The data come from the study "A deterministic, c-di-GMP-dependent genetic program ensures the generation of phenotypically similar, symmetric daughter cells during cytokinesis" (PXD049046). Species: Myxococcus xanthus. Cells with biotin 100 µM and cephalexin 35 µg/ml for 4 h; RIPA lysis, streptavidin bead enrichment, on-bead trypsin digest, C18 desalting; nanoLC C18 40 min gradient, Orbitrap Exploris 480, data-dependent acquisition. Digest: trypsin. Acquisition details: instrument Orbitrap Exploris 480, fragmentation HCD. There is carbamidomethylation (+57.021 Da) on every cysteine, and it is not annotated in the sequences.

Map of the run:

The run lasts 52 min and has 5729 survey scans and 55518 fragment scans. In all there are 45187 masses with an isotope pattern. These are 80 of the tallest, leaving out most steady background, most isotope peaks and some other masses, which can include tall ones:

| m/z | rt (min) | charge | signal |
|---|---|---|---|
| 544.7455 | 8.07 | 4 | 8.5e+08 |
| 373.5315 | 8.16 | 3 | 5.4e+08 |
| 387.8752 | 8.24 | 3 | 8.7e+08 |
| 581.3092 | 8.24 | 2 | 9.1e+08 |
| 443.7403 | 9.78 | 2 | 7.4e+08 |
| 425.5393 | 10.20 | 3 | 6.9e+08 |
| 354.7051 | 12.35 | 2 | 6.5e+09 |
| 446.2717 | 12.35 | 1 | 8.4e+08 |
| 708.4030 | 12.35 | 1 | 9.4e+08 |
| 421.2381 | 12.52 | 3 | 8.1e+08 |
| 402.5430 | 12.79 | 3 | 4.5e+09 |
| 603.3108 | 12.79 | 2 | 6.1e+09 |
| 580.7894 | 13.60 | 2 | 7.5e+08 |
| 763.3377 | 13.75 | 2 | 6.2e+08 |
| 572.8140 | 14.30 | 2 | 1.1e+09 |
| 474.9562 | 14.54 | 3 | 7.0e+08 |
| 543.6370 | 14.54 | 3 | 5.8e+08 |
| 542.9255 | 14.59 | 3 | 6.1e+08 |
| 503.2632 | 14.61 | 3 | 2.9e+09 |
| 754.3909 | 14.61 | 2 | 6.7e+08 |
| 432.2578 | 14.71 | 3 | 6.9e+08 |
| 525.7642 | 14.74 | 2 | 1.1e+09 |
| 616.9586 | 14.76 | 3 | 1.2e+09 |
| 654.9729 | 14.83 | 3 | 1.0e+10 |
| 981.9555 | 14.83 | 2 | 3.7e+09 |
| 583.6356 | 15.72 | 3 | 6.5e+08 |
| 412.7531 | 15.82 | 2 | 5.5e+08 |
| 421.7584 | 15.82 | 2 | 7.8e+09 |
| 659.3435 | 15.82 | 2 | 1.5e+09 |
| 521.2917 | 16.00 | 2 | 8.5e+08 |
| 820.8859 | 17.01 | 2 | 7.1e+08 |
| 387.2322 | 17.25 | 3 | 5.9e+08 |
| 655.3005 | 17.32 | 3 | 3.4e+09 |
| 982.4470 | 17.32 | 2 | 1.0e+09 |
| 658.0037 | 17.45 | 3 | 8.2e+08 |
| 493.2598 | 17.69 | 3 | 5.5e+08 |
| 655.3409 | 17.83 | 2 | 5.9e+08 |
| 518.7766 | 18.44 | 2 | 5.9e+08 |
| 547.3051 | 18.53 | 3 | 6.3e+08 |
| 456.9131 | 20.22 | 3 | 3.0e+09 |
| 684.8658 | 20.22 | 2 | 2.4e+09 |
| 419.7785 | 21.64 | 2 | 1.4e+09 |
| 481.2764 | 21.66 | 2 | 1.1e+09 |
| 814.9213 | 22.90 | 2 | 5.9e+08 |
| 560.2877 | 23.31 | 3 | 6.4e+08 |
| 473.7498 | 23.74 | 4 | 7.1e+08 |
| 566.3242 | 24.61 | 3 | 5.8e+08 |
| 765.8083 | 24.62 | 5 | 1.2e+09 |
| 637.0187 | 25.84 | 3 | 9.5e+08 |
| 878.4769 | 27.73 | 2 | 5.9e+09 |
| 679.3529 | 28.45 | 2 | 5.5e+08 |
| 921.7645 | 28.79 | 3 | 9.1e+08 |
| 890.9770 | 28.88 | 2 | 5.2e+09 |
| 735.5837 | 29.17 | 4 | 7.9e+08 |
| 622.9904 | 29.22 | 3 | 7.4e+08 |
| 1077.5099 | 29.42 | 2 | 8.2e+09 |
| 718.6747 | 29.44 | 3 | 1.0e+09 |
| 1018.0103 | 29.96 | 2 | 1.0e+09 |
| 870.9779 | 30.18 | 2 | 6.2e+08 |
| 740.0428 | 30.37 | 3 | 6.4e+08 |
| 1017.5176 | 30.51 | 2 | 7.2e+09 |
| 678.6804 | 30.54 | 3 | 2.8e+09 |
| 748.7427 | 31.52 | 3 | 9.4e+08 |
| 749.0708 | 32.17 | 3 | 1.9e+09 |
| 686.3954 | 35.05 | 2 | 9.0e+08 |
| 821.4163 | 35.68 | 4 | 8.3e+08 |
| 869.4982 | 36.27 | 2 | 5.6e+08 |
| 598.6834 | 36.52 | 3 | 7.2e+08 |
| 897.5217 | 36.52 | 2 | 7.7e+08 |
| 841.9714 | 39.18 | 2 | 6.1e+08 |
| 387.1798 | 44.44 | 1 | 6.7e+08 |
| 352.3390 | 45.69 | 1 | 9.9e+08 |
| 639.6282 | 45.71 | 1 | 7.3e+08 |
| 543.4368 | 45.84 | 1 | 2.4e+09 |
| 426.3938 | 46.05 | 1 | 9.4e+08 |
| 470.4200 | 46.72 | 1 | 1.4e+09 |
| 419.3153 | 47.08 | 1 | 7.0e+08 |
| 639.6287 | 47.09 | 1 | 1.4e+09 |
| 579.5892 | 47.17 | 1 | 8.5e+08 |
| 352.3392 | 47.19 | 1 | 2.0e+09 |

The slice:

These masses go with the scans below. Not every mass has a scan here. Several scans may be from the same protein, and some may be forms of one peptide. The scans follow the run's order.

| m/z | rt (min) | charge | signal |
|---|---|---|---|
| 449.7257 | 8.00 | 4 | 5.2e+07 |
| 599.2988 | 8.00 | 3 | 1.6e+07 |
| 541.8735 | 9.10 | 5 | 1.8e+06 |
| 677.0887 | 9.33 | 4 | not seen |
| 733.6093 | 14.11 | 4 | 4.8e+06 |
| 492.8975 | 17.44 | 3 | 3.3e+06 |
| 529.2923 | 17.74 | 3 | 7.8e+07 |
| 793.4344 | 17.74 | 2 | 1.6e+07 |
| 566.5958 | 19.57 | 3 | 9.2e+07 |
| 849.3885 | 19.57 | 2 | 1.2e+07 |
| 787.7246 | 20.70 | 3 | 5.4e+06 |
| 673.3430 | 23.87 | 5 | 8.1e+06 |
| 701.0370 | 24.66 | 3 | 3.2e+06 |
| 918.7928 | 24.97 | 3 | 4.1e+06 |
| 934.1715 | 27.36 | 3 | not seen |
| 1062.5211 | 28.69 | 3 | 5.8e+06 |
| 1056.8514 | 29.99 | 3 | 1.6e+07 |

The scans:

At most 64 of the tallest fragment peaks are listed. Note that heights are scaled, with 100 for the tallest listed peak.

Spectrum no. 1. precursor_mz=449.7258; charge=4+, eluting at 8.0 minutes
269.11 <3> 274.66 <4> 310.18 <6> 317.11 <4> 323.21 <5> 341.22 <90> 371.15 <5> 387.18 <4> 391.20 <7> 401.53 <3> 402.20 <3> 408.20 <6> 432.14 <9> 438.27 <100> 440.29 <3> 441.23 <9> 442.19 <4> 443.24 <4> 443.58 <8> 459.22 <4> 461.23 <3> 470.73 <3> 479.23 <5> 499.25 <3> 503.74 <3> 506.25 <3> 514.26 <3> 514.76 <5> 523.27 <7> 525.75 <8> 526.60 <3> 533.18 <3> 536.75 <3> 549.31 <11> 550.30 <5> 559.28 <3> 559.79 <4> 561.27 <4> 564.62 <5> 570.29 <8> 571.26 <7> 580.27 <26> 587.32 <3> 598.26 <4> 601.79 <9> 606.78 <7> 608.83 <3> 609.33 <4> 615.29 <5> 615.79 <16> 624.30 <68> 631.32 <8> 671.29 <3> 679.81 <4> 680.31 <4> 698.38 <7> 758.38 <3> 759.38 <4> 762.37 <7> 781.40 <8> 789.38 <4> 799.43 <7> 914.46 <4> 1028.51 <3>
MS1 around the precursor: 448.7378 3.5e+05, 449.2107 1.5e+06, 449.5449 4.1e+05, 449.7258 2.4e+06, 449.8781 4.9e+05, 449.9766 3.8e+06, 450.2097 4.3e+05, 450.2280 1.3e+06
Annotated peaks: 438.27 y4 | 341.22 y3 | 580.27 b11++ | 615.79 b12++ | 549.31 y5-NH3 | 432.14 b4 | 570.29 y16+++ | 571.26 b11-H2O++ | 606.78 b12-H2O++ | 371.15 int(PTGD) | 323.21 y3-H2O | 680.31 b13++ isotope | 387.18 b11+++ | 559.79 y11-NH3++ | 317.11 b3 | 789.38 b7 | 459.22 int(NDTK) | 679.81 b13++ | 442.19 int(PTGDA) | 533.18 b5
Best hit: SDNDTKKPTGDAQPPPK
Posterior probability: 99%

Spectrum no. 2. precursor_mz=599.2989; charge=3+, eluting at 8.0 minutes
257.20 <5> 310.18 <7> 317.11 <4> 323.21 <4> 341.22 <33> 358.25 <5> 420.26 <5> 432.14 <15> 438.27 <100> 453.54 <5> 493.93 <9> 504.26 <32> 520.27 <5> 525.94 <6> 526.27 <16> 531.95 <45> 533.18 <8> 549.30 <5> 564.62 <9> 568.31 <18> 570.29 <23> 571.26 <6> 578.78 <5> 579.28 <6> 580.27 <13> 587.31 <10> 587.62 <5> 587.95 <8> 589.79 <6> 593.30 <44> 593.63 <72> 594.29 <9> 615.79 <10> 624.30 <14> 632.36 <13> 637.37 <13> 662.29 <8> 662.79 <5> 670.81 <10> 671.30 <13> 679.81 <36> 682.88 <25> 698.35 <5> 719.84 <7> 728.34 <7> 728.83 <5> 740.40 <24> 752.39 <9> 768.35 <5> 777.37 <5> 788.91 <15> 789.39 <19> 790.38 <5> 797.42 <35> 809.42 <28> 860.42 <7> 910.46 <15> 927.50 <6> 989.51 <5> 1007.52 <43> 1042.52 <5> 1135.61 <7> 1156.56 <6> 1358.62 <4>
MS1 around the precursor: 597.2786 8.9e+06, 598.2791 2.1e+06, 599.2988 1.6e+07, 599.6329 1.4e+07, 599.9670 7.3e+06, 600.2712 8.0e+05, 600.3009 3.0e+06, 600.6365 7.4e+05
The same neutral mass as scan 1, at another charge and at about the same time. Recurring here: scan 1's b5, b7, b11++, b12++, b13++, y3, y4 and y16+++.
Annotated peaks: 438.27 y4 | 593.63 precursor-NH3+++ | 531.95 y15+++ | 593.30 precursor-H2O+++ | 1007.52 y10 | 679.81 b13++ | 797.42 y15++ | 341.22 y3 | 504.26 y10++ | 809.42 y8 | 682.88 y13++ | 740.40 y14++ | 570.29 y16+++ | 789.39 b7 | 568.31 y11++ | 432.14 b4 | 788.91 y15-NH3++ | 910.46 y9 | 637.37 y6 | 632.36 y12++ | 671.30 b13-NH3++ | 580.27 b11++ | 615.79 b12++ | 670.81 b13-H2O++ | 493.93 y14+++ | 752.39 y7 | 533.18 b5 | 719.84 b14-NH3++ | 728.34 b14++ | 1135.61 y11 | 571.26 b11-H2O++ | 549.30 y5-NH3 | 257.20 int(KK) | 989.51 y10-H2O | 358.25 int(TKK) | 768.35 b15-NH3++ | 420.26 y4-H2O | 1358.62 b13 | 323.21 y3-H2O | 317.11 b3
Best hit: SDNDTKKPTGDAQPPPK
Posterior probability: 99%

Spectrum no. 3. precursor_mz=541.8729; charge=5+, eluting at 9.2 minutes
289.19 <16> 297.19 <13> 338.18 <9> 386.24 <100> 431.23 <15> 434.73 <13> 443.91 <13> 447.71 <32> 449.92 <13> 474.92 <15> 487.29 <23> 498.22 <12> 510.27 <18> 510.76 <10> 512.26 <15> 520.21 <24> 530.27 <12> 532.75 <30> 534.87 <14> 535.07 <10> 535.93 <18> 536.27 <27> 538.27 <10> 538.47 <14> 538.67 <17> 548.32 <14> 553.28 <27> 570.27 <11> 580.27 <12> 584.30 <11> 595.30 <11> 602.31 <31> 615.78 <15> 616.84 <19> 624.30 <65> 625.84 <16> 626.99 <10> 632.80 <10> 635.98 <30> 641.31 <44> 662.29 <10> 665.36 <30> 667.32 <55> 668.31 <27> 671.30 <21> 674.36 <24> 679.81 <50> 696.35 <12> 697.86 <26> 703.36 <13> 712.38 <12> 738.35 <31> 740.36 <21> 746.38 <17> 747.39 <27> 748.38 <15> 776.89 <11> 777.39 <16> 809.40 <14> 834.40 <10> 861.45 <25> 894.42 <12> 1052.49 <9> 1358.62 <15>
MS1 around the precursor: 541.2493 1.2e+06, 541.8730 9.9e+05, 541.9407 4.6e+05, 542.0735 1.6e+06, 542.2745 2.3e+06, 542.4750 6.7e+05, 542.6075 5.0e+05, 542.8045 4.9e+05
Relative to scan 2, the neutral mass is about 909.45 Da heavier. Shared peaks include scan 2's b11++, b12++, b13 and b13++.
Annotated peaks: 386.24 y4 | 679.81 b13++ | 602.31 y6 | 665.36 y14-H2O++ | 635.98 b19+++ | 674.36 y14++ | 487.29 y5 | 740.36 b22+++ | 671.30 b13-NH3++ | 616.84 y13-H2O++ | 538.67 precursor-NH3^5 isotope | 289.19 y3 | 625.84 y13++ | 615.78 b12++ | 1358.62 b13 | 548.32 int(PPPKGA) | 538.47 precursor-NH3^5 | 703.36 y7 | 449.92 y14+++ | 580.27 b11++ | 584.30 y6-H2O | 538.27 precursor-H2O^5
Best hit: SDNDTKKPTGDAQPPPKGAPTDTPAAK
Posterior probability: 90%
Looks chimeric with: AGTITKDQAANSQYR, charge 3, m/z 541.94; its peaks: 338.18 y2 | 553.28 y4 | 667.32 y5 | 738.35 y6 | 809.40 y7

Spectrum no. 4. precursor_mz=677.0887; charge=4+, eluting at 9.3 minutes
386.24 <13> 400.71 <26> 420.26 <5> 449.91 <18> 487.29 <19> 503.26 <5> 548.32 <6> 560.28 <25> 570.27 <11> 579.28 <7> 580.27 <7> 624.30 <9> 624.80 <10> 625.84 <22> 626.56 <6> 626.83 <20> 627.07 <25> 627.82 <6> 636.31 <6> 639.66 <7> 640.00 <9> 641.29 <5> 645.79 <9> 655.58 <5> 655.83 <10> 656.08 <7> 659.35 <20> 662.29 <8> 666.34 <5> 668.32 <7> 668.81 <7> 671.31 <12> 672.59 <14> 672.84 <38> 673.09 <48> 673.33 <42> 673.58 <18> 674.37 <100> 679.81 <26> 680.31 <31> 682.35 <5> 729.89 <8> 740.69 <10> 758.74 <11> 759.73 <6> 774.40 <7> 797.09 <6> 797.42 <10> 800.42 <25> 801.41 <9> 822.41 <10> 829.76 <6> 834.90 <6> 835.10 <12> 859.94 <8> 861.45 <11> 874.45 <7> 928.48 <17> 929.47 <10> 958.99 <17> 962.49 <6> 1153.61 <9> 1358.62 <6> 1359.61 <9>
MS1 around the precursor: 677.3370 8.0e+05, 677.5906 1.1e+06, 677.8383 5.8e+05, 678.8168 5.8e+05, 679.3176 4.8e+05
The same neutral mass as scan 3, in a different charge state and at about the same time. Recurring here: scan 3's b11++, b13, b13++, y4, y5, y13++, y14++ and y14+++.
Annotated peaks: 674.37 y14++ | 673.09 precursor-NH3++++ isotope | 673.33 precursor-NH3++++ 2nd isotope | 672.84 precursor-NH3++++ | 680.31 b13++ isotope | 400.71 y8++ | 679.81 b13++ | 800.42 y8 | 625.84 y13++ | 487.29 y5 | 449.91 y14+++ | 958.99 y20++ | 928.48 y10 | 672.59 precursor-H2O++++ | 386.24 y4 | 835.10 y25+++ | 671.31 b13-NH3++ | 758.74 y23+++ | 797.42 y24+++ isotope | 822.41 y17-H2O++ | 640.00 y20+++ isotope | 1153.61 y12 | 1359.61 b13 isotope | 859.94 y18++ | 729.89 y15-NH3++ | 580.27 b11++ | 639.66 y20+++ | 668.32 b20+++ | 1358.62 b13 | 548.32 int(PPPKGA) | 797.09 y24+++ | 682.35 y21+++ | 420.26 int(PPPK)
Best hit: SDNDTKKPTGDAQPPPKGAPTDTPAAK
Posterior probability: 99%

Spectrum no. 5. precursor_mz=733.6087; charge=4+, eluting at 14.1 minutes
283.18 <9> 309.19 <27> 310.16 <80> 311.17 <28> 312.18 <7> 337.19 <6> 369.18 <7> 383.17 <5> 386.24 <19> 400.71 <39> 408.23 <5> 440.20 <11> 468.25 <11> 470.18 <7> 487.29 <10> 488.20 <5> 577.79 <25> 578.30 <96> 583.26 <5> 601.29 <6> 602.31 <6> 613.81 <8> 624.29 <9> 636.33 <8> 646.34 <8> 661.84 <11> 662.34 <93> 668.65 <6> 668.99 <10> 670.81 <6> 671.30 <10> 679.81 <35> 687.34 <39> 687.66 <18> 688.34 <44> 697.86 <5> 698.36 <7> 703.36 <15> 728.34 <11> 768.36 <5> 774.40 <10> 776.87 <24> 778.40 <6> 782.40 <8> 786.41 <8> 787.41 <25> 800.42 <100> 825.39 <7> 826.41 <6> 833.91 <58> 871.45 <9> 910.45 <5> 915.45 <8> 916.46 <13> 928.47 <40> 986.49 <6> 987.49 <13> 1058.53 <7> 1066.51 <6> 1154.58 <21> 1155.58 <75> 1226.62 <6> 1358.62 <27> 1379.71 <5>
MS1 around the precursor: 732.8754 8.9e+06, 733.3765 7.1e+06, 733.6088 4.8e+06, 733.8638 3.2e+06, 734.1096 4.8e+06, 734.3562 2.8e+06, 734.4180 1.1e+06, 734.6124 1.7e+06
Against scan 3, the neutral mass is about 226.08 Da heavier. The peaks in common include scan 3's b13, b13++, y4, y5, y6 and y7. Moved by the same mass, divided by the ion's charge: that scan's y14++ to 787.41.
Annotated peaks: 800.42 y8 | 928.47 y10 | 400.71 y8++ | 679.81 b13++ | 1358.62 b13 | 787.41 y14++ | 776.87 b15++ | 386.24 y4 | 687.66 b18+++ | 703.36 y7 | 728.34 b14++ | 487.29 y5 | 668.99 b17+++ isotope | 774.40 int(PPPK[Biotin]GA) | 671.30 b13-NH3++ | 871.45 y9 | 646.34 int(PPPK[Biotin]) | 782.40 y8-H2O | 825.39 b16++ | 1066.51 b19++ | 778.40 y14-H2O++ | 602.31 y6 | 670.81 b13-H2O++ | 668.65 b17+++ | 768.36 b15-NH3++ | 1379.71 y12 | 910.45 y25+++
Best hit: SDNDTKKPTGDAQPPPK[Biotin]GAPTDTPAAK
Posterior probability: 90%

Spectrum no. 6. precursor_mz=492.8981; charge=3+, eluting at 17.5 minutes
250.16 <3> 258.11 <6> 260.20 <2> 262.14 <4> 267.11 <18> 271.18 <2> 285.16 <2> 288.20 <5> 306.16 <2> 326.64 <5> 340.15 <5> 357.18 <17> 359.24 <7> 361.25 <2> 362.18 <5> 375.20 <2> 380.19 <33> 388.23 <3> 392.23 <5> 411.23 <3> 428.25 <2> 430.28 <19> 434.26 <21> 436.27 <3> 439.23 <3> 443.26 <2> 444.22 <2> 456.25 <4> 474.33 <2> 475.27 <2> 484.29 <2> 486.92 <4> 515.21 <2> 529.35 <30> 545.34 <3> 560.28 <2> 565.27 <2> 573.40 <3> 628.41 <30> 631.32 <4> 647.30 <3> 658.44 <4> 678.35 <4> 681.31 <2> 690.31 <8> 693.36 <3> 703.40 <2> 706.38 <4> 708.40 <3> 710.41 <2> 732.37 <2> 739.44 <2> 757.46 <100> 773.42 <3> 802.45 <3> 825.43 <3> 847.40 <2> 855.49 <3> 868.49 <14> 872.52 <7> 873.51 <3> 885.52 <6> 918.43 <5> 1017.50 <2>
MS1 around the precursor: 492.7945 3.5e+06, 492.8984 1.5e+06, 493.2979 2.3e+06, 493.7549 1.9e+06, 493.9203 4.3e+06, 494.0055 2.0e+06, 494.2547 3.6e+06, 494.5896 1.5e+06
Annotated peaks: 690.31 y13++ | 326.64 b7++ | 262.14 y2 | 678.35 y6 | 825.43 y7 | 565.27 y5 | 515.21 b6 | 681.31 y13-H2O++
Best hit: PSGSADHFLMTADK
Posterior probability: 75%

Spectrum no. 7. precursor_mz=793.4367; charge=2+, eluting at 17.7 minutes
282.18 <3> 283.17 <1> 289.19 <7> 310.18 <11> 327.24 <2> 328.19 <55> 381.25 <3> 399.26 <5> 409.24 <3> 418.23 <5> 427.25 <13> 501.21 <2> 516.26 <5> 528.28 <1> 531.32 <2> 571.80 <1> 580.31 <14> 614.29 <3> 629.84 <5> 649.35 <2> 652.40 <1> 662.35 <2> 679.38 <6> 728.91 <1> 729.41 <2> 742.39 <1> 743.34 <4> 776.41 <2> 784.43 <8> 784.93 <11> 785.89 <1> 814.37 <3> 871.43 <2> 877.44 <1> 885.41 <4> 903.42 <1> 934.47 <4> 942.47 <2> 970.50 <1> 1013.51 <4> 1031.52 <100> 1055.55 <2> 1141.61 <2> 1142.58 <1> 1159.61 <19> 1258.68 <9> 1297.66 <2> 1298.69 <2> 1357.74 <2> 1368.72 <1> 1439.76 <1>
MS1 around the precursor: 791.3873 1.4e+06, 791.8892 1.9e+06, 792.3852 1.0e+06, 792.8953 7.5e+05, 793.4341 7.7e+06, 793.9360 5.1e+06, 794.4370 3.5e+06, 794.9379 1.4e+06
Annotated peaks: 1031.52 y10 | 328.19 b3 | 1159.61 y11 | 580.31 y11++ | 427.25 b4 | 310.18 b3-H2O | 784.93 precursor-H2O++ isotope | 1258.68 y12 | 784.43 precursor-H2O++ | 289.19 y3 | 679.38 y13++ | 418.23 y4 | 399.26 a4 | 516.26 y10++ | 629.84 y12++ | 934.47 y9 | 1013.51 y10-H2O | 409.24 b4-H2O | 1357.74 y13 | 1055.55 b10 | 501.21 int(PGTNM) | 327.24 int(VVK) | 531.32 y5 | 1141.61 y11-H2O | 729.41 y14++ isotope | 649.35 b12++ | 662.35 y6 | 728.91 y14++ | 1368.72 b13 | 571.80 y11-NH3++ | 1439.76 b14 | 528.28 b10++ | 652.40 b6 | 1142.58 y11-NH3 | 877.44 y8
Best hit: EVVVKPGTNMIEAAK
Posterior probability: 99%

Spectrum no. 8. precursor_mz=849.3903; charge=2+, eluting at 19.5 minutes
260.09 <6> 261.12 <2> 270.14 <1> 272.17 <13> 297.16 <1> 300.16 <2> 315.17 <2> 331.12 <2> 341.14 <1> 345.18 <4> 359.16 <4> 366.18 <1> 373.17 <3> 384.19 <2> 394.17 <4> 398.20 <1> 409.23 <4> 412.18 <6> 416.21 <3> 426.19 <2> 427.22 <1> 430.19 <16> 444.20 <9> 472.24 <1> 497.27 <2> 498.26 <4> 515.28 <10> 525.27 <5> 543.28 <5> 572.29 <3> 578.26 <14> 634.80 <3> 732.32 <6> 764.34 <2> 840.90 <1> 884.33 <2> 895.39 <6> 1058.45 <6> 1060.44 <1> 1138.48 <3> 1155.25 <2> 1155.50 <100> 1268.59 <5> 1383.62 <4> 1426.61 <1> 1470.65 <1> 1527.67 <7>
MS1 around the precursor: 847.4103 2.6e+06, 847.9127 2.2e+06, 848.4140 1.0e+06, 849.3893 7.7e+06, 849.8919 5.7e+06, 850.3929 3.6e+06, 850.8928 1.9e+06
Annotated peaks: 1155.50 y8 | 430.19 b5 | 578.26 y8++ | 272.17 y2 | 515.28 a6 | 1527.67 y12 | 412.18 b5-H2O | 732.32 y5 | 895.39 y6 | 1058.45 y7 | 260.09 int(GSD) | 1268.59 y9 | 543.28 b6 | 525.27 b6-H2O | 359.16 int(VGSD) | 1383.62 y10 | 409.23 y3 | 634.80 y9++ | 373.17 int(GSDI) | 1138.48 y8-NH3 | 572.29 y4 | 764.34 y12++ | 884.33 int(PYYCYH) | 261.12 int(PY) | 315.17 b4 | 1426.61 b12 | 1470.65 y11 | 297.16 b4-H2O
Best hit: AVGSDIPYYCYHPR
Posterior probability: 99%

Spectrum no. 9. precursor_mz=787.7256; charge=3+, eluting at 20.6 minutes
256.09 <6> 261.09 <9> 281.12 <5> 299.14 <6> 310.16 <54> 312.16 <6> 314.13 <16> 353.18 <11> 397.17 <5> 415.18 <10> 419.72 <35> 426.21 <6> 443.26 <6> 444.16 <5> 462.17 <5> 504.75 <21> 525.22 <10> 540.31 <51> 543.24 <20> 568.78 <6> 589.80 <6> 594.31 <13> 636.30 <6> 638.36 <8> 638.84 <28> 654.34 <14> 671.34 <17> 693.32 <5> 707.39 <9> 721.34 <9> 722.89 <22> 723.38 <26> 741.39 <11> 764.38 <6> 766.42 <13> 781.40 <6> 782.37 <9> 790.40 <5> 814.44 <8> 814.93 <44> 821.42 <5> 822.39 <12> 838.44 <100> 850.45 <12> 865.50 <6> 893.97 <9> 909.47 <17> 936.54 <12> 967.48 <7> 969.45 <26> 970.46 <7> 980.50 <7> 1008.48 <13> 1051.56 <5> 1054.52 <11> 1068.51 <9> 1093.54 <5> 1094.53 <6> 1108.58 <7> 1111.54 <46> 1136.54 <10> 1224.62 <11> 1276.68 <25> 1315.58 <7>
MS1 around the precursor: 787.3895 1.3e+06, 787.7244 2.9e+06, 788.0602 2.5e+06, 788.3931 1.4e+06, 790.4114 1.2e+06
Annotated peaks: 838.44 y9 | 540.31 y6 | 1111.54 y12 | 419.72 y9++ | 723.38 y8-H2O | 543.24 b6 | 909.47 y17++ | 314.13 int(PTD) | 594.31 int(PAAK[Biotin]) | 1224.62 y13 | 1054.52 y11 | 741.39 y8 | 415.18 int(PTDT) | 1136.54 b10 | 782.37 b9 | 707.39 int(PAAK[Biotin]I) | 967.48 y10 | 443.26 y5 | 568.78 b10++ | 299.14 int(PSN) | 281.12 int(PSN-H2O) | 693.32 b8-H2O
Best hit: GAPTDTPAAK[Biotin]IGSEPSNPPAGAK with an M+1 precursor
Posterior probability: 90%

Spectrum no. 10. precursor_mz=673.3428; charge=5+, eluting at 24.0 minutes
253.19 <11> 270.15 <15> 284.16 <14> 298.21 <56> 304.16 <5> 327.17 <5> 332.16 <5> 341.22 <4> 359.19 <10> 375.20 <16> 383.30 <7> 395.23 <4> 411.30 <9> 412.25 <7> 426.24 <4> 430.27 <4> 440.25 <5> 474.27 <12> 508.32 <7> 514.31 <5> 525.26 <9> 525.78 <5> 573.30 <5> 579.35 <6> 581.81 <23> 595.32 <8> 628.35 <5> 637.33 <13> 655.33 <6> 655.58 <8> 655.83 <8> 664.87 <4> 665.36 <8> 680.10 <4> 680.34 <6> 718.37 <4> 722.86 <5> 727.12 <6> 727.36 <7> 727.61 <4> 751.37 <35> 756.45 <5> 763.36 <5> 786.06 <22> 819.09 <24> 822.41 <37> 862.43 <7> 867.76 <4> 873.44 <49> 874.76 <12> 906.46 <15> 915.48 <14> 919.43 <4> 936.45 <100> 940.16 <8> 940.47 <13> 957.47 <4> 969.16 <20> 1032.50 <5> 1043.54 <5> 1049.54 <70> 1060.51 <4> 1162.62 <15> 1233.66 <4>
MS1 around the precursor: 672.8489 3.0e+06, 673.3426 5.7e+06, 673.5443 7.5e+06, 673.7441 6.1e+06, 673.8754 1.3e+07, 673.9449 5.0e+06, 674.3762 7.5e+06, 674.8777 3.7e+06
Annotated peaks: 873.44 y24+++ | 819.09 y23+++ | 786.06 y22+++ | 969.16 y27+++ | 906.46 y25+++ | 284.16 b3-H2O | 359.19 b4 | 940.16 y26+++ | 514.31 y4 | 628.35 y5 | 756.45 y6 | 440.25 b5-H2O
Best hit: STLGVSTVYVGGRPSGSADHFLMTADKNPNRK
Posterior probability: 90%
Looks chimeric with: LAILNANYVAER, charge 2, m/z 673.88; its peaks: 298.21 b3 | 304.16 y2 | 375.20 y3 | 411.30 b4 | 474.27 y4 | 637.33 y5 | 751.37 y6 | 822.41 y7 | 936.45 y8 | 1049.54 y9 | 1162.62 y10 | 1233.66 y11

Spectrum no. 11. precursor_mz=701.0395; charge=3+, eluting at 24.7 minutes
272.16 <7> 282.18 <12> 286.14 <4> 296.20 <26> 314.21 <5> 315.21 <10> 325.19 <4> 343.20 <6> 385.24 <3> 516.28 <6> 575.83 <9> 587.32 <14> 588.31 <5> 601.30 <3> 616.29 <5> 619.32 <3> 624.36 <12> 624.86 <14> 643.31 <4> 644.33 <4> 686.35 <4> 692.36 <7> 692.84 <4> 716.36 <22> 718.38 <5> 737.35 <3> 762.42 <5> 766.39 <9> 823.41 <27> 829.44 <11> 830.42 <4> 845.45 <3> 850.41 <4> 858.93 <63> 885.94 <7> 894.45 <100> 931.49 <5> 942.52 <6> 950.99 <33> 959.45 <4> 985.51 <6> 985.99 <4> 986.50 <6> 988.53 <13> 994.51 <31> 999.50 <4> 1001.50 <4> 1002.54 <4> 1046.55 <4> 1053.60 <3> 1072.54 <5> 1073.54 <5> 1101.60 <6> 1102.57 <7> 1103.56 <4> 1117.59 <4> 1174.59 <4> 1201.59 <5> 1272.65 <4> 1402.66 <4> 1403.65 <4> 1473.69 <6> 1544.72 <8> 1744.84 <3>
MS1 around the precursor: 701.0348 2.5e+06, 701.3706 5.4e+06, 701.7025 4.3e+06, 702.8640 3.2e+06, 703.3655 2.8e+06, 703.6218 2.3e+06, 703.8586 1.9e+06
Annotated peaks: 894.45 y16++ | 858.93 y15++ | 950.99 y17++ | 994.51 y18++ | 823.41 y14++ | 296.20 b3-H2O | 716.36 y7 | 587.32 y6 | 829.44 y8 | 315.21 y3 | 766.39 y13++ | 1102.57 y10 | 885.94 y16-NH3++ | 272.16 int(SIA) | 985.51 y18-H2O++ | 942.52 y9 | 516.28 y5 | 343.20 int(SIAA) | 314.21 b3 | 850.41 y15-NH3++ | 1272.65 b11 | 985.99 y18-NH3++ | 385.24 b4
Best hit: LSIAANCRICLIEASNAPK
Posterior probability: 90%

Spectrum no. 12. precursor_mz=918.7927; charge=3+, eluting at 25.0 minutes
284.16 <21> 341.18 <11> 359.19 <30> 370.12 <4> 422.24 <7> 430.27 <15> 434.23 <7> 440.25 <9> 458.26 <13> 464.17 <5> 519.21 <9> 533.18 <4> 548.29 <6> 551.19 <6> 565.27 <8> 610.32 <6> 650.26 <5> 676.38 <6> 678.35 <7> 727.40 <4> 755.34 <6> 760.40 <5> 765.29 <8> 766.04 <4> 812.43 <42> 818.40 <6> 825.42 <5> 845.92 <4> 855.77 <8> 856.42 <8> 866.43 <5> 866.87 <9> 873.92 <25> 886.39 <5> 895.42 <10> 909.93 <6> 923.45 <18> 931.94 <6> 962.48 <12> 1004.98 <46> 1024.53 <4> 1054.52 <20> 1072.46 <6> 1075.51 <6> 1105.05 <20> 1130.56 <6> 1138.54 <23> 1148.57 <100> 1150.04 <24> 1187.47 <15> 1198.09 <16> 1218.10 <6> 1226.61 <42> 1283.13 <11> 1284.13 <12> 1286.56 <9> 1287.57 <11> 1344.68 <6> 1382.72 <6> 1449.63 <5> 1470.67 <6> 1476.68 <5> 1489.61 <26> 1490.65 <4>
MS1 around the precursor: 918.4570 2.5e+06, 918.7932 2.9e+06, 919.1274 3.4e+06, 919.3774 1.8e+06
Annotated peaks: 1148.57 y22++ | 1004.98 y19++ | 1226.61 y24++ | 359.19 b4 | 873.92 y17++ | 284.16 b3-H2O | 1054.52 y20++ | 1105.05 y21++ | 923.45 y18++ | 1198.09 y23++ | 430.27 a5 | 458.26 b5 | 962.48 y8 | 1283.13 y25++ | 341.18 b4-H2O | 440.25 b5-H2O | 855.77 y25+++ | 565.27 y5 | 434.23 y4 | 678.35 y6 | 1218.10 y24-NH3++ | 1476.68 y14 | 825.42 y7 | 727.40 b8-H2O
Best hit: STLGVSTVYVGGRPSGSADHFLMTADK with an M+1 precursor
Posterior probability: 99%

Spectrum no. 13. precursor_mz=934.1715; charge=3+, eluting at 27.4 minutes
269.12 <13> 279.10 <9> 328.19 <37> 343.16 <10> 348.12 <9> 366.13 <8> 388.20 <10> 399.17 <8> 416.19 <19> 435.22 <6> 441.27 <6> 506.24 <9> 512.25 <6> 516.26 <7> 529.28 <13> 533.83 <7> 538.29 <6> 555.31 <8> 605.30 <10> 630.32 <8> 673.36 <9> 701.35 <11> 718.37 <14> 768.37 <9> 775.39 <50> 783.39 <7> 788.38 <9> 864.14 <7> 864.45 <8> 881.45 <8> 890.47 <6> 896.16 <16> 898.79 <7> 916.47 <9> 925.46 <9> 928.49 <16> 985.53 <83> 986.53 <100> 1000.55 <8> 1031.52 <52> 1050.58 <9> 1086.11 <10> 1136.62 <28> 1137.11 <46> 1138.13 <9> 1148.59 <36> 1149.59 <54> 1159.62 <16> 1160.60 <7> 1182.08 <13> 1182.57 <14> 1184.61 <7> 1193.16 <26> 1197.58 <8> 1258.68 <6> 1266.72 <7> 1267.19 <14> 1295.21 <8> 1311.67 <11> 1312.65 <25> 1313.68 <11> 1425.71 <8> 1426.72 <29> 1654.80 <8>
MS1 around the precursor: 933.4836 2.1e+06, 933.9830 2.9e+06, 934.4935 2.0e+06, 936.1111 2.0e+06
Against scan 7, this peptide measures about 1214.63 Da heavier. Shared peaks include scan 7's y10, y10++, y11 and y12.
Annotated peaks: 1031.52 y10 | 1137.11 y22++ isotope | 1426.72 b14-NH3 | 1136.62 y22++ | 1193.16 y23++ | 416.19 b4 | 1159.62 y11 | 928.49 precursor-NH3+++ | 896.16 y26+++ | 529.28 b5 | 269.12 b3 | 701.35 b7 | 388.20 a4 | 1086.11 y21++ | 1050.58 y20++ | 916.47 y9-H2O | 1295.21 y25++ | 399.17 b4-NH3 | 630.32 b6 | 516.26 y10++ | 512.25 b5-NH3 | 1258.68 y12
Best hit: NPGFITATIDGKEVVVKPGTNMIEAAK
Posterior probability: 90%
Looks chimeric with: VIDLNYYPIPTAASSNK, charge 2, m/z 933.48; its peaks: 328.19 b3 | 435.22 y4 | 555.31 b5 | 718.37 b6 | 775.39 y8 | 881.45 b7 | 985.53 y10 | 1148.59 y11 | 1311.67 y12 | 1425.71 y13

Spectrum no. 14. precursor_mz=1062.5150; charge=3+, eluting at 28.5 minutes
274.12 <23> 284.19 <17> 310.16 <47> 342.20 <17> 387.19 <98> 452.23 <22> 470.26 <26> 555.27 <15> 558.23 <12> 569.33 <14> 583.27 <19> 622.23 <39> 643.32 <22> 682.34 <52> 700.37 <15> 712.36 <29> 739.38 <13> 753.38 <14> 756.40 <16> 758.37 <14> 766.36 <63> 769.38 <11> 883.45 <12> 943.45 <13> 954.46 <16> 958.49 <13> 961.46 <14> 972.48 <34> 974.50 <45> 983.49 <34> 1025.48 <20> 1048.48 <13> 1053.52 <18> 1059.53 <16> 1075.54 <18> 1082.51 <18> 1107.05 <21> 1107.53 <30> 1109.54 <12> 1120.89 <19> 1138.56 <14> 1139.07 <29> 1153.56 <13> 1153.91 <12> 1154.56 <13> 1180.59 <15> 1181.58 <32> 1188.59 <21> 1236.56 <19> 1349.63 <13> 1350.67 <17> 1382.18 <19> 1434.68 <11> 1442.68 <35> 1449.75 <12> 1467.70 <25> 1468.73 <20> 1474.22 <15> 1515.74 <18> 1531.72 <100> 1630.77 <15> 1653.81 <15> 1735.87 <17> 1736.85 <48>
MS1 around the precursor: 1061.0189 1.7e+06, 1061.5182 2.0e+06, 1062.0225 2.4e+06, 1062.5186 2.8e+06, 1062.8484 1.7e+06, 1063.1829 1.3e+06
Annotated peaks: 1531.72 y14 | 766.36 y14++ | 682.34 int(PK[Biotin]MV) | 974.50 y9 | 972.48 b9 | 712.36 b11++ | 274.12 b2 | 1107.05 y18++ | 583.27 int(PK[Biotin]M) | 1075.54 y10 | 954.46 b9-H2O | 700.37 b6 | 1653.81 b13 | 1630.77 y15 | 1154.56 b19++ | 558.23 int(PACQT) | 883.45 b8-H2O | 1434.68 y13 | 769.38 b7-H2O
Best hit: ICLIEASNAPK[Biotin]MVPACQTPM[Oxidation]AEGQVVK with an M+1 precursor
Posterior probability: 40%

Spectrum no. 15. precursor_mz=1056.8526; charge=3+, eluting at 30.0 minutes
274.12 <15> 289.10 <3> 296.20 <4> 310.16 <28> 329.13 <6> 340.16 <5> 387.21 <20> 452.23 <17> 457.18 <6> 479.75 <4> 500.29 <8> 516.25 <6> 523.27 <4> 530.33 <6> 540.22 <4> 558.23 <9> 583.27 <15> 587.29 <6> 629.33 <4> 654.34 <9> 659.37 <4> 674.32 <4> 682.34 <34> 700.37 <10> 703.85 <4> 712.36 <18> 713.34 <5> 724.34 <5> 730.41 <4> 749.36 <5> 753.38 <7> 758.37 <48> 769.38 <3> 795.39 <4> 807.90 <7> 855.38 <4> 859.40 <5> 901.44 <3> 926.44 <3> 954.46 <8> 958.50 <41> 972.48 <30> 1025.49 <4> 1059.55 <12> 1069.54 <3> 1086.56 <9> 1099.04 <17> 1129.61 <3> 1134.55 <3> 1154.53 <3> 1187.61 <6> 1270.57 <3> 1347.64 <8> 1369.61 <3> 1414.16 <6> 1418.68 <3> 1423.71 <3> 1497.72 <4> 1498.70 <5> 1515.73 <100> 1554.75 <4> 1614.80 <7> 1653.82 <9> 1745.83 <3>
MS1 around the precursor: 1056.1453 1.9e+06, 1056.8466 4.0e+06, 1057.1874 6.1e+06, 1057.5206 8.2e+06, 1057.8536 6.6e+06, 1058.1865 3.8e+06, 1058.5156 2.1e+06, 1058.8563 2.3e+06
Annotated peaks: 1515.73 y14 | 758.37 y14++ | 958.50 y9 | 682.34 int(PK[Biotin]MV) | 972.48 b9 | 387.21 b3 | 712.36 b11++ | 452.23 int(PK[Biotin]) | 1099.04 y18++ | 274.12 b2 | 583.27 int(PK[Biotin]M) | 1059.55 y10 | 700.37 b6 | 1653.82 b13 | 558.23 int(PACQT) | 500.29 b4 | 1347.64 y12 | 807.90 y15++ | 1614.80 y15 | 329.13 int(PAC) | 530.33 y5 | 1187.61 y11 | 516.25 int(CLIE) | 457.18 int(PACQ) | 749.36 y14-H2O++ | 1498.70 y14-NH3 | 730.41 y7 | 1497.72 y14-H2O | 523.27 int(APK[Biotin]) | 629.33 b5 | 703.85 b11-NH3++ | 1554.75 b12 | 674.32 y12++ | 479.75 y9++ | 659.37 y6 | 1418.68 y13 | 901.44 b8 | 1745.83 y16 | 1423.71 b11 | 1069.54 b10 | 1134.55 y19++ | 289.10 int(CQ)
Best hit: ICLIEASNAPK[Biotin]MVPACQTPMAEGQVVK
Posterior probability: 90%

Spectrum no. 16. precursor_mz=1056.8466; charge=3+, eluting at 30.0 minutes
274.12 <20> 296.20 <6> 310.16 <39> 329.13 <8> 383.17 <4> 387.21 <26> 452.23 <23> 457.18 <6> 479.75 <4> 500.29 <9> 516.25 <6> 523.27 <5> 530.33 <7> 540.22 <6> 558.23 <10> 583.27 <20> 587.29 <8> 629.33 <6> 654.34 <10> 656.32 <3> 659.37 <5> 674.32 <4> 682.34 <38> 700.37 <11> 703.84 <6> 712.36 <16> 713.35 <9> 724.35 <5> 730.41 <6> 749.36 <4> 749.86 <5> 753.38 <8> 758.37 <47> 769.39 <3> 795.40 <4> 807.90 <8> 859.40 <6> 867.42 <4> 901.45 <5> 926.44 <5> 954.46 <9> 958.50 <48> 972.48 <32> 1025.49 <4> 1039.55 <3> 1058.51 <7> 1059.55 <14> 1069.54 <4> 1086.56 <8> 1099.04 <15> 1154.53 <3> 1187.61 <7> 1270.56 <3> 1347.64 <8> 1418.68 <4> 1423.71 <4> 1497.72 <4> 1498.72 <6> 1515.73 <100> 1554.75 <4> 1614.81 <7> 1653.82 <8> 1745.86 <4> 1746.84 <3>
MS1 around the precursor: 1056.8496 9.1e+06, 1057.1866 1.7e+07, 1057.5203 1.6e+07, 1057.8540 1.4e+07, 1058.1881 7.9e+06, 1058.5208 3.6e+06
The same precursor as scan 15 and at about the same time. The peaks in common include scan 15's y12, y12++, y13, y14, y14++, y15, y15++ and y18++.
Annotated peaks: 1515.73 y14 | 958.50 y9 | 758.37 y14++ | 682.34 int(PK[Biotin]MV) | 972.48 b9 | 387.21 b3 | 452.23 int(PK[Biotin]) | 583.27 int(PK[Biotin]M) | 274.12 b2 | 712.36 b11++ | 1099.04 y18++ | 1059.55 y10 | 700.37 b6 | 558.23 int(PACQT) | 500.29 b4 | 329.13 int(PAC) | 1347.64 y12 | 807.90 y15++ | 1653.82 b13 | 1614.81 y15 | 530.33 y5 | 1187.61 y11 | 516.25 int(CLIE) | 457.18 int(PACQ) | 629.33 b5 | 1498.72 y14-NH3 | 703.84 b11-NH3++ | 730.41 y7 | 749.86 y14-NH3++ | 659.37 y6 | 523.27 int(APK[Biotin]) | 901.45 b8 | 749.36 y14-H2O++ | 479.75 y9++ | 1497.72 y14-H2O | 867.42 b14-NH3++ | 674.32 y12++ | 1069.54 b10 | 1418.68 y13 | 1554.75 b12 | 1423.71 b11 | 769.39 b7-H2O
Best hit: ICLIEASNAPK[Biotin]MVPACQTPMAEGQVVK
Posterior probability: 90%

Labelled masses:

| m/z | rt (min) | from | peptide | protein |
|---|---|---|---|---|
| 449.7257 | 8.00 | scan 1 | SDNDTKKPTGDAQPPPK | 2Fe-2S iron-sulfur cluster binding domain-containing protein (A0A7Y4ILJ2) |
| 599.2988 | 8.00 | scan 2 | SDNDTKKPTGDAQPPPK | 2Fe-2S iron-sulfur cluster binding domain-containing protein (A0A7Y4ILJ2) |
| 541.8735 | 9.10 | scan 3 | SDNDTKKPTGDAQPPPKGAPTDTPAAK | 2Fe-2S iron-sulfur cluster binding domain-containing protein (A0A7Y4ILJ2) |
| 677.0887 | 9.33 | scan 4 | SDNDTKKPTGDAQPPPKGAPTDTPAAK | 2Fe-2S iron-sulfur cluster binding domain-containing protein (A0A7Y4ILJ2) |
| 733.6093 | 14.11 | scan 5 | SDNDTKKPTGDAQPPPK[Biotin]GAPTDTPAAK | 2Fe-2S iron-sulfur cluster binding domain-containing protein (A0A7Y4ILJ2) |
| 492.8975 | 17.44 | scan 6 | PSGSADHFLMTADK (uncertain) | a variant or close relative of 2Fe-2S iron-sulfur cluster binding domain-containing protein (A0A7Y4ILJ2), if the peptide is right |
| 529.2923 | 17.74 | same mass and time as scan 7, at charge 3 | EVVVKPGTNMIEAAK | 2Fe-2S iron-sulfur cluster binding domain-containing protein (A0A7Y4ILJ2) |
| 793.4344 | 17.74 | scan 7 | EVVVKPGTNMIEAAK | 2Fe-2S iron-sulfur cluster binding domain-containing protein (A0A7Y4ILJ2) |
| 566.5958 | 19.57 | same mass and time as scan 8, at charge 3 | AVGSDIPYYCYHPR | 2Fe-2S iron-sulfur cluster binding domain-containing protein (A0A7Y4ILJ2) |
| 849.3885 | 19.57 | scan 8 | AVGSDIPYYCYHPR | 2Fe-2S iron-sulfur cluster binding domain-containing protein (A0A7Y4ILJ2) |
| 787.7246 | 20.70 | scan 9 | GAPTDTPAAK[Biotin]IGSEPSNPPAGAK with an M+1 precursor | 2Fe-2S iron-sulfur cluster binding domain-containing protein (A0A7Y4ILJ2) |
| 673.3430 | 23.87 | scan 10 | STLGVSTVYVGGRPSGSADHFLMTADKNPNRK | a variant or close relative of 2Fe-2S iron-sulfur cluster binding domain-containing protein (A0A7Y4ILJ2) |
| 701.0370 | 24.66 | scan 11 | LSIAANCRICLIEASNAPK | 2Fe-2S iron-sulfur cluster binding domain-containing protein (A0A7Y4ILJ2) |
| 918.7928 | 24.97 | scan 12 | STLGVSTVYVGGRPSGSADHFLMTADK with an M+1 precursor | a variant or close relative of 2Fe-2S iron-sulfur cluster binding domain-containing protein (A0A7Y4ILJ2) |
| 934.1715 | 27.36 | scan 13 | NPGFITATIDGKEVVVKPGTNMIEAAK | 2Fe-2S iron-sulfur cluster binding domain-containing protein (A0A7Y4ILJ2) |
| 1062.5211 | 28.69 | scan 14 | ICLIEASNAPK[Biotin]MVPACQTPM[Oxidation]AEGQVVK with an M+1 precursor (only a guess) | 2Fe-2S iron-sulfur cluster binding domain-containing protein (A0A7Y4ILJ2), if the peptide is right |
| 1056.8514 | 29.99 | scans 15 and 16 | ICLIEASNAPK[Biotin]MVPACQTPMAEGQVVK | 2Fe-2S iron-sulfur cluster binding domain-containing protein (A0A7Y4ILJ2) |

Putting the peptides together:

- Scans 1, 2, 3, 4, 5, 7, 8, 9, 10, 11, 12, 13, 15 and 16: 10 peptides of 2Fe-2S iron-sulfur cluster binding domain-containing protein (HNV28_23970, A0A7Y4ILJ2) or of its close relatives. Scans 6 and 14 may belong here too.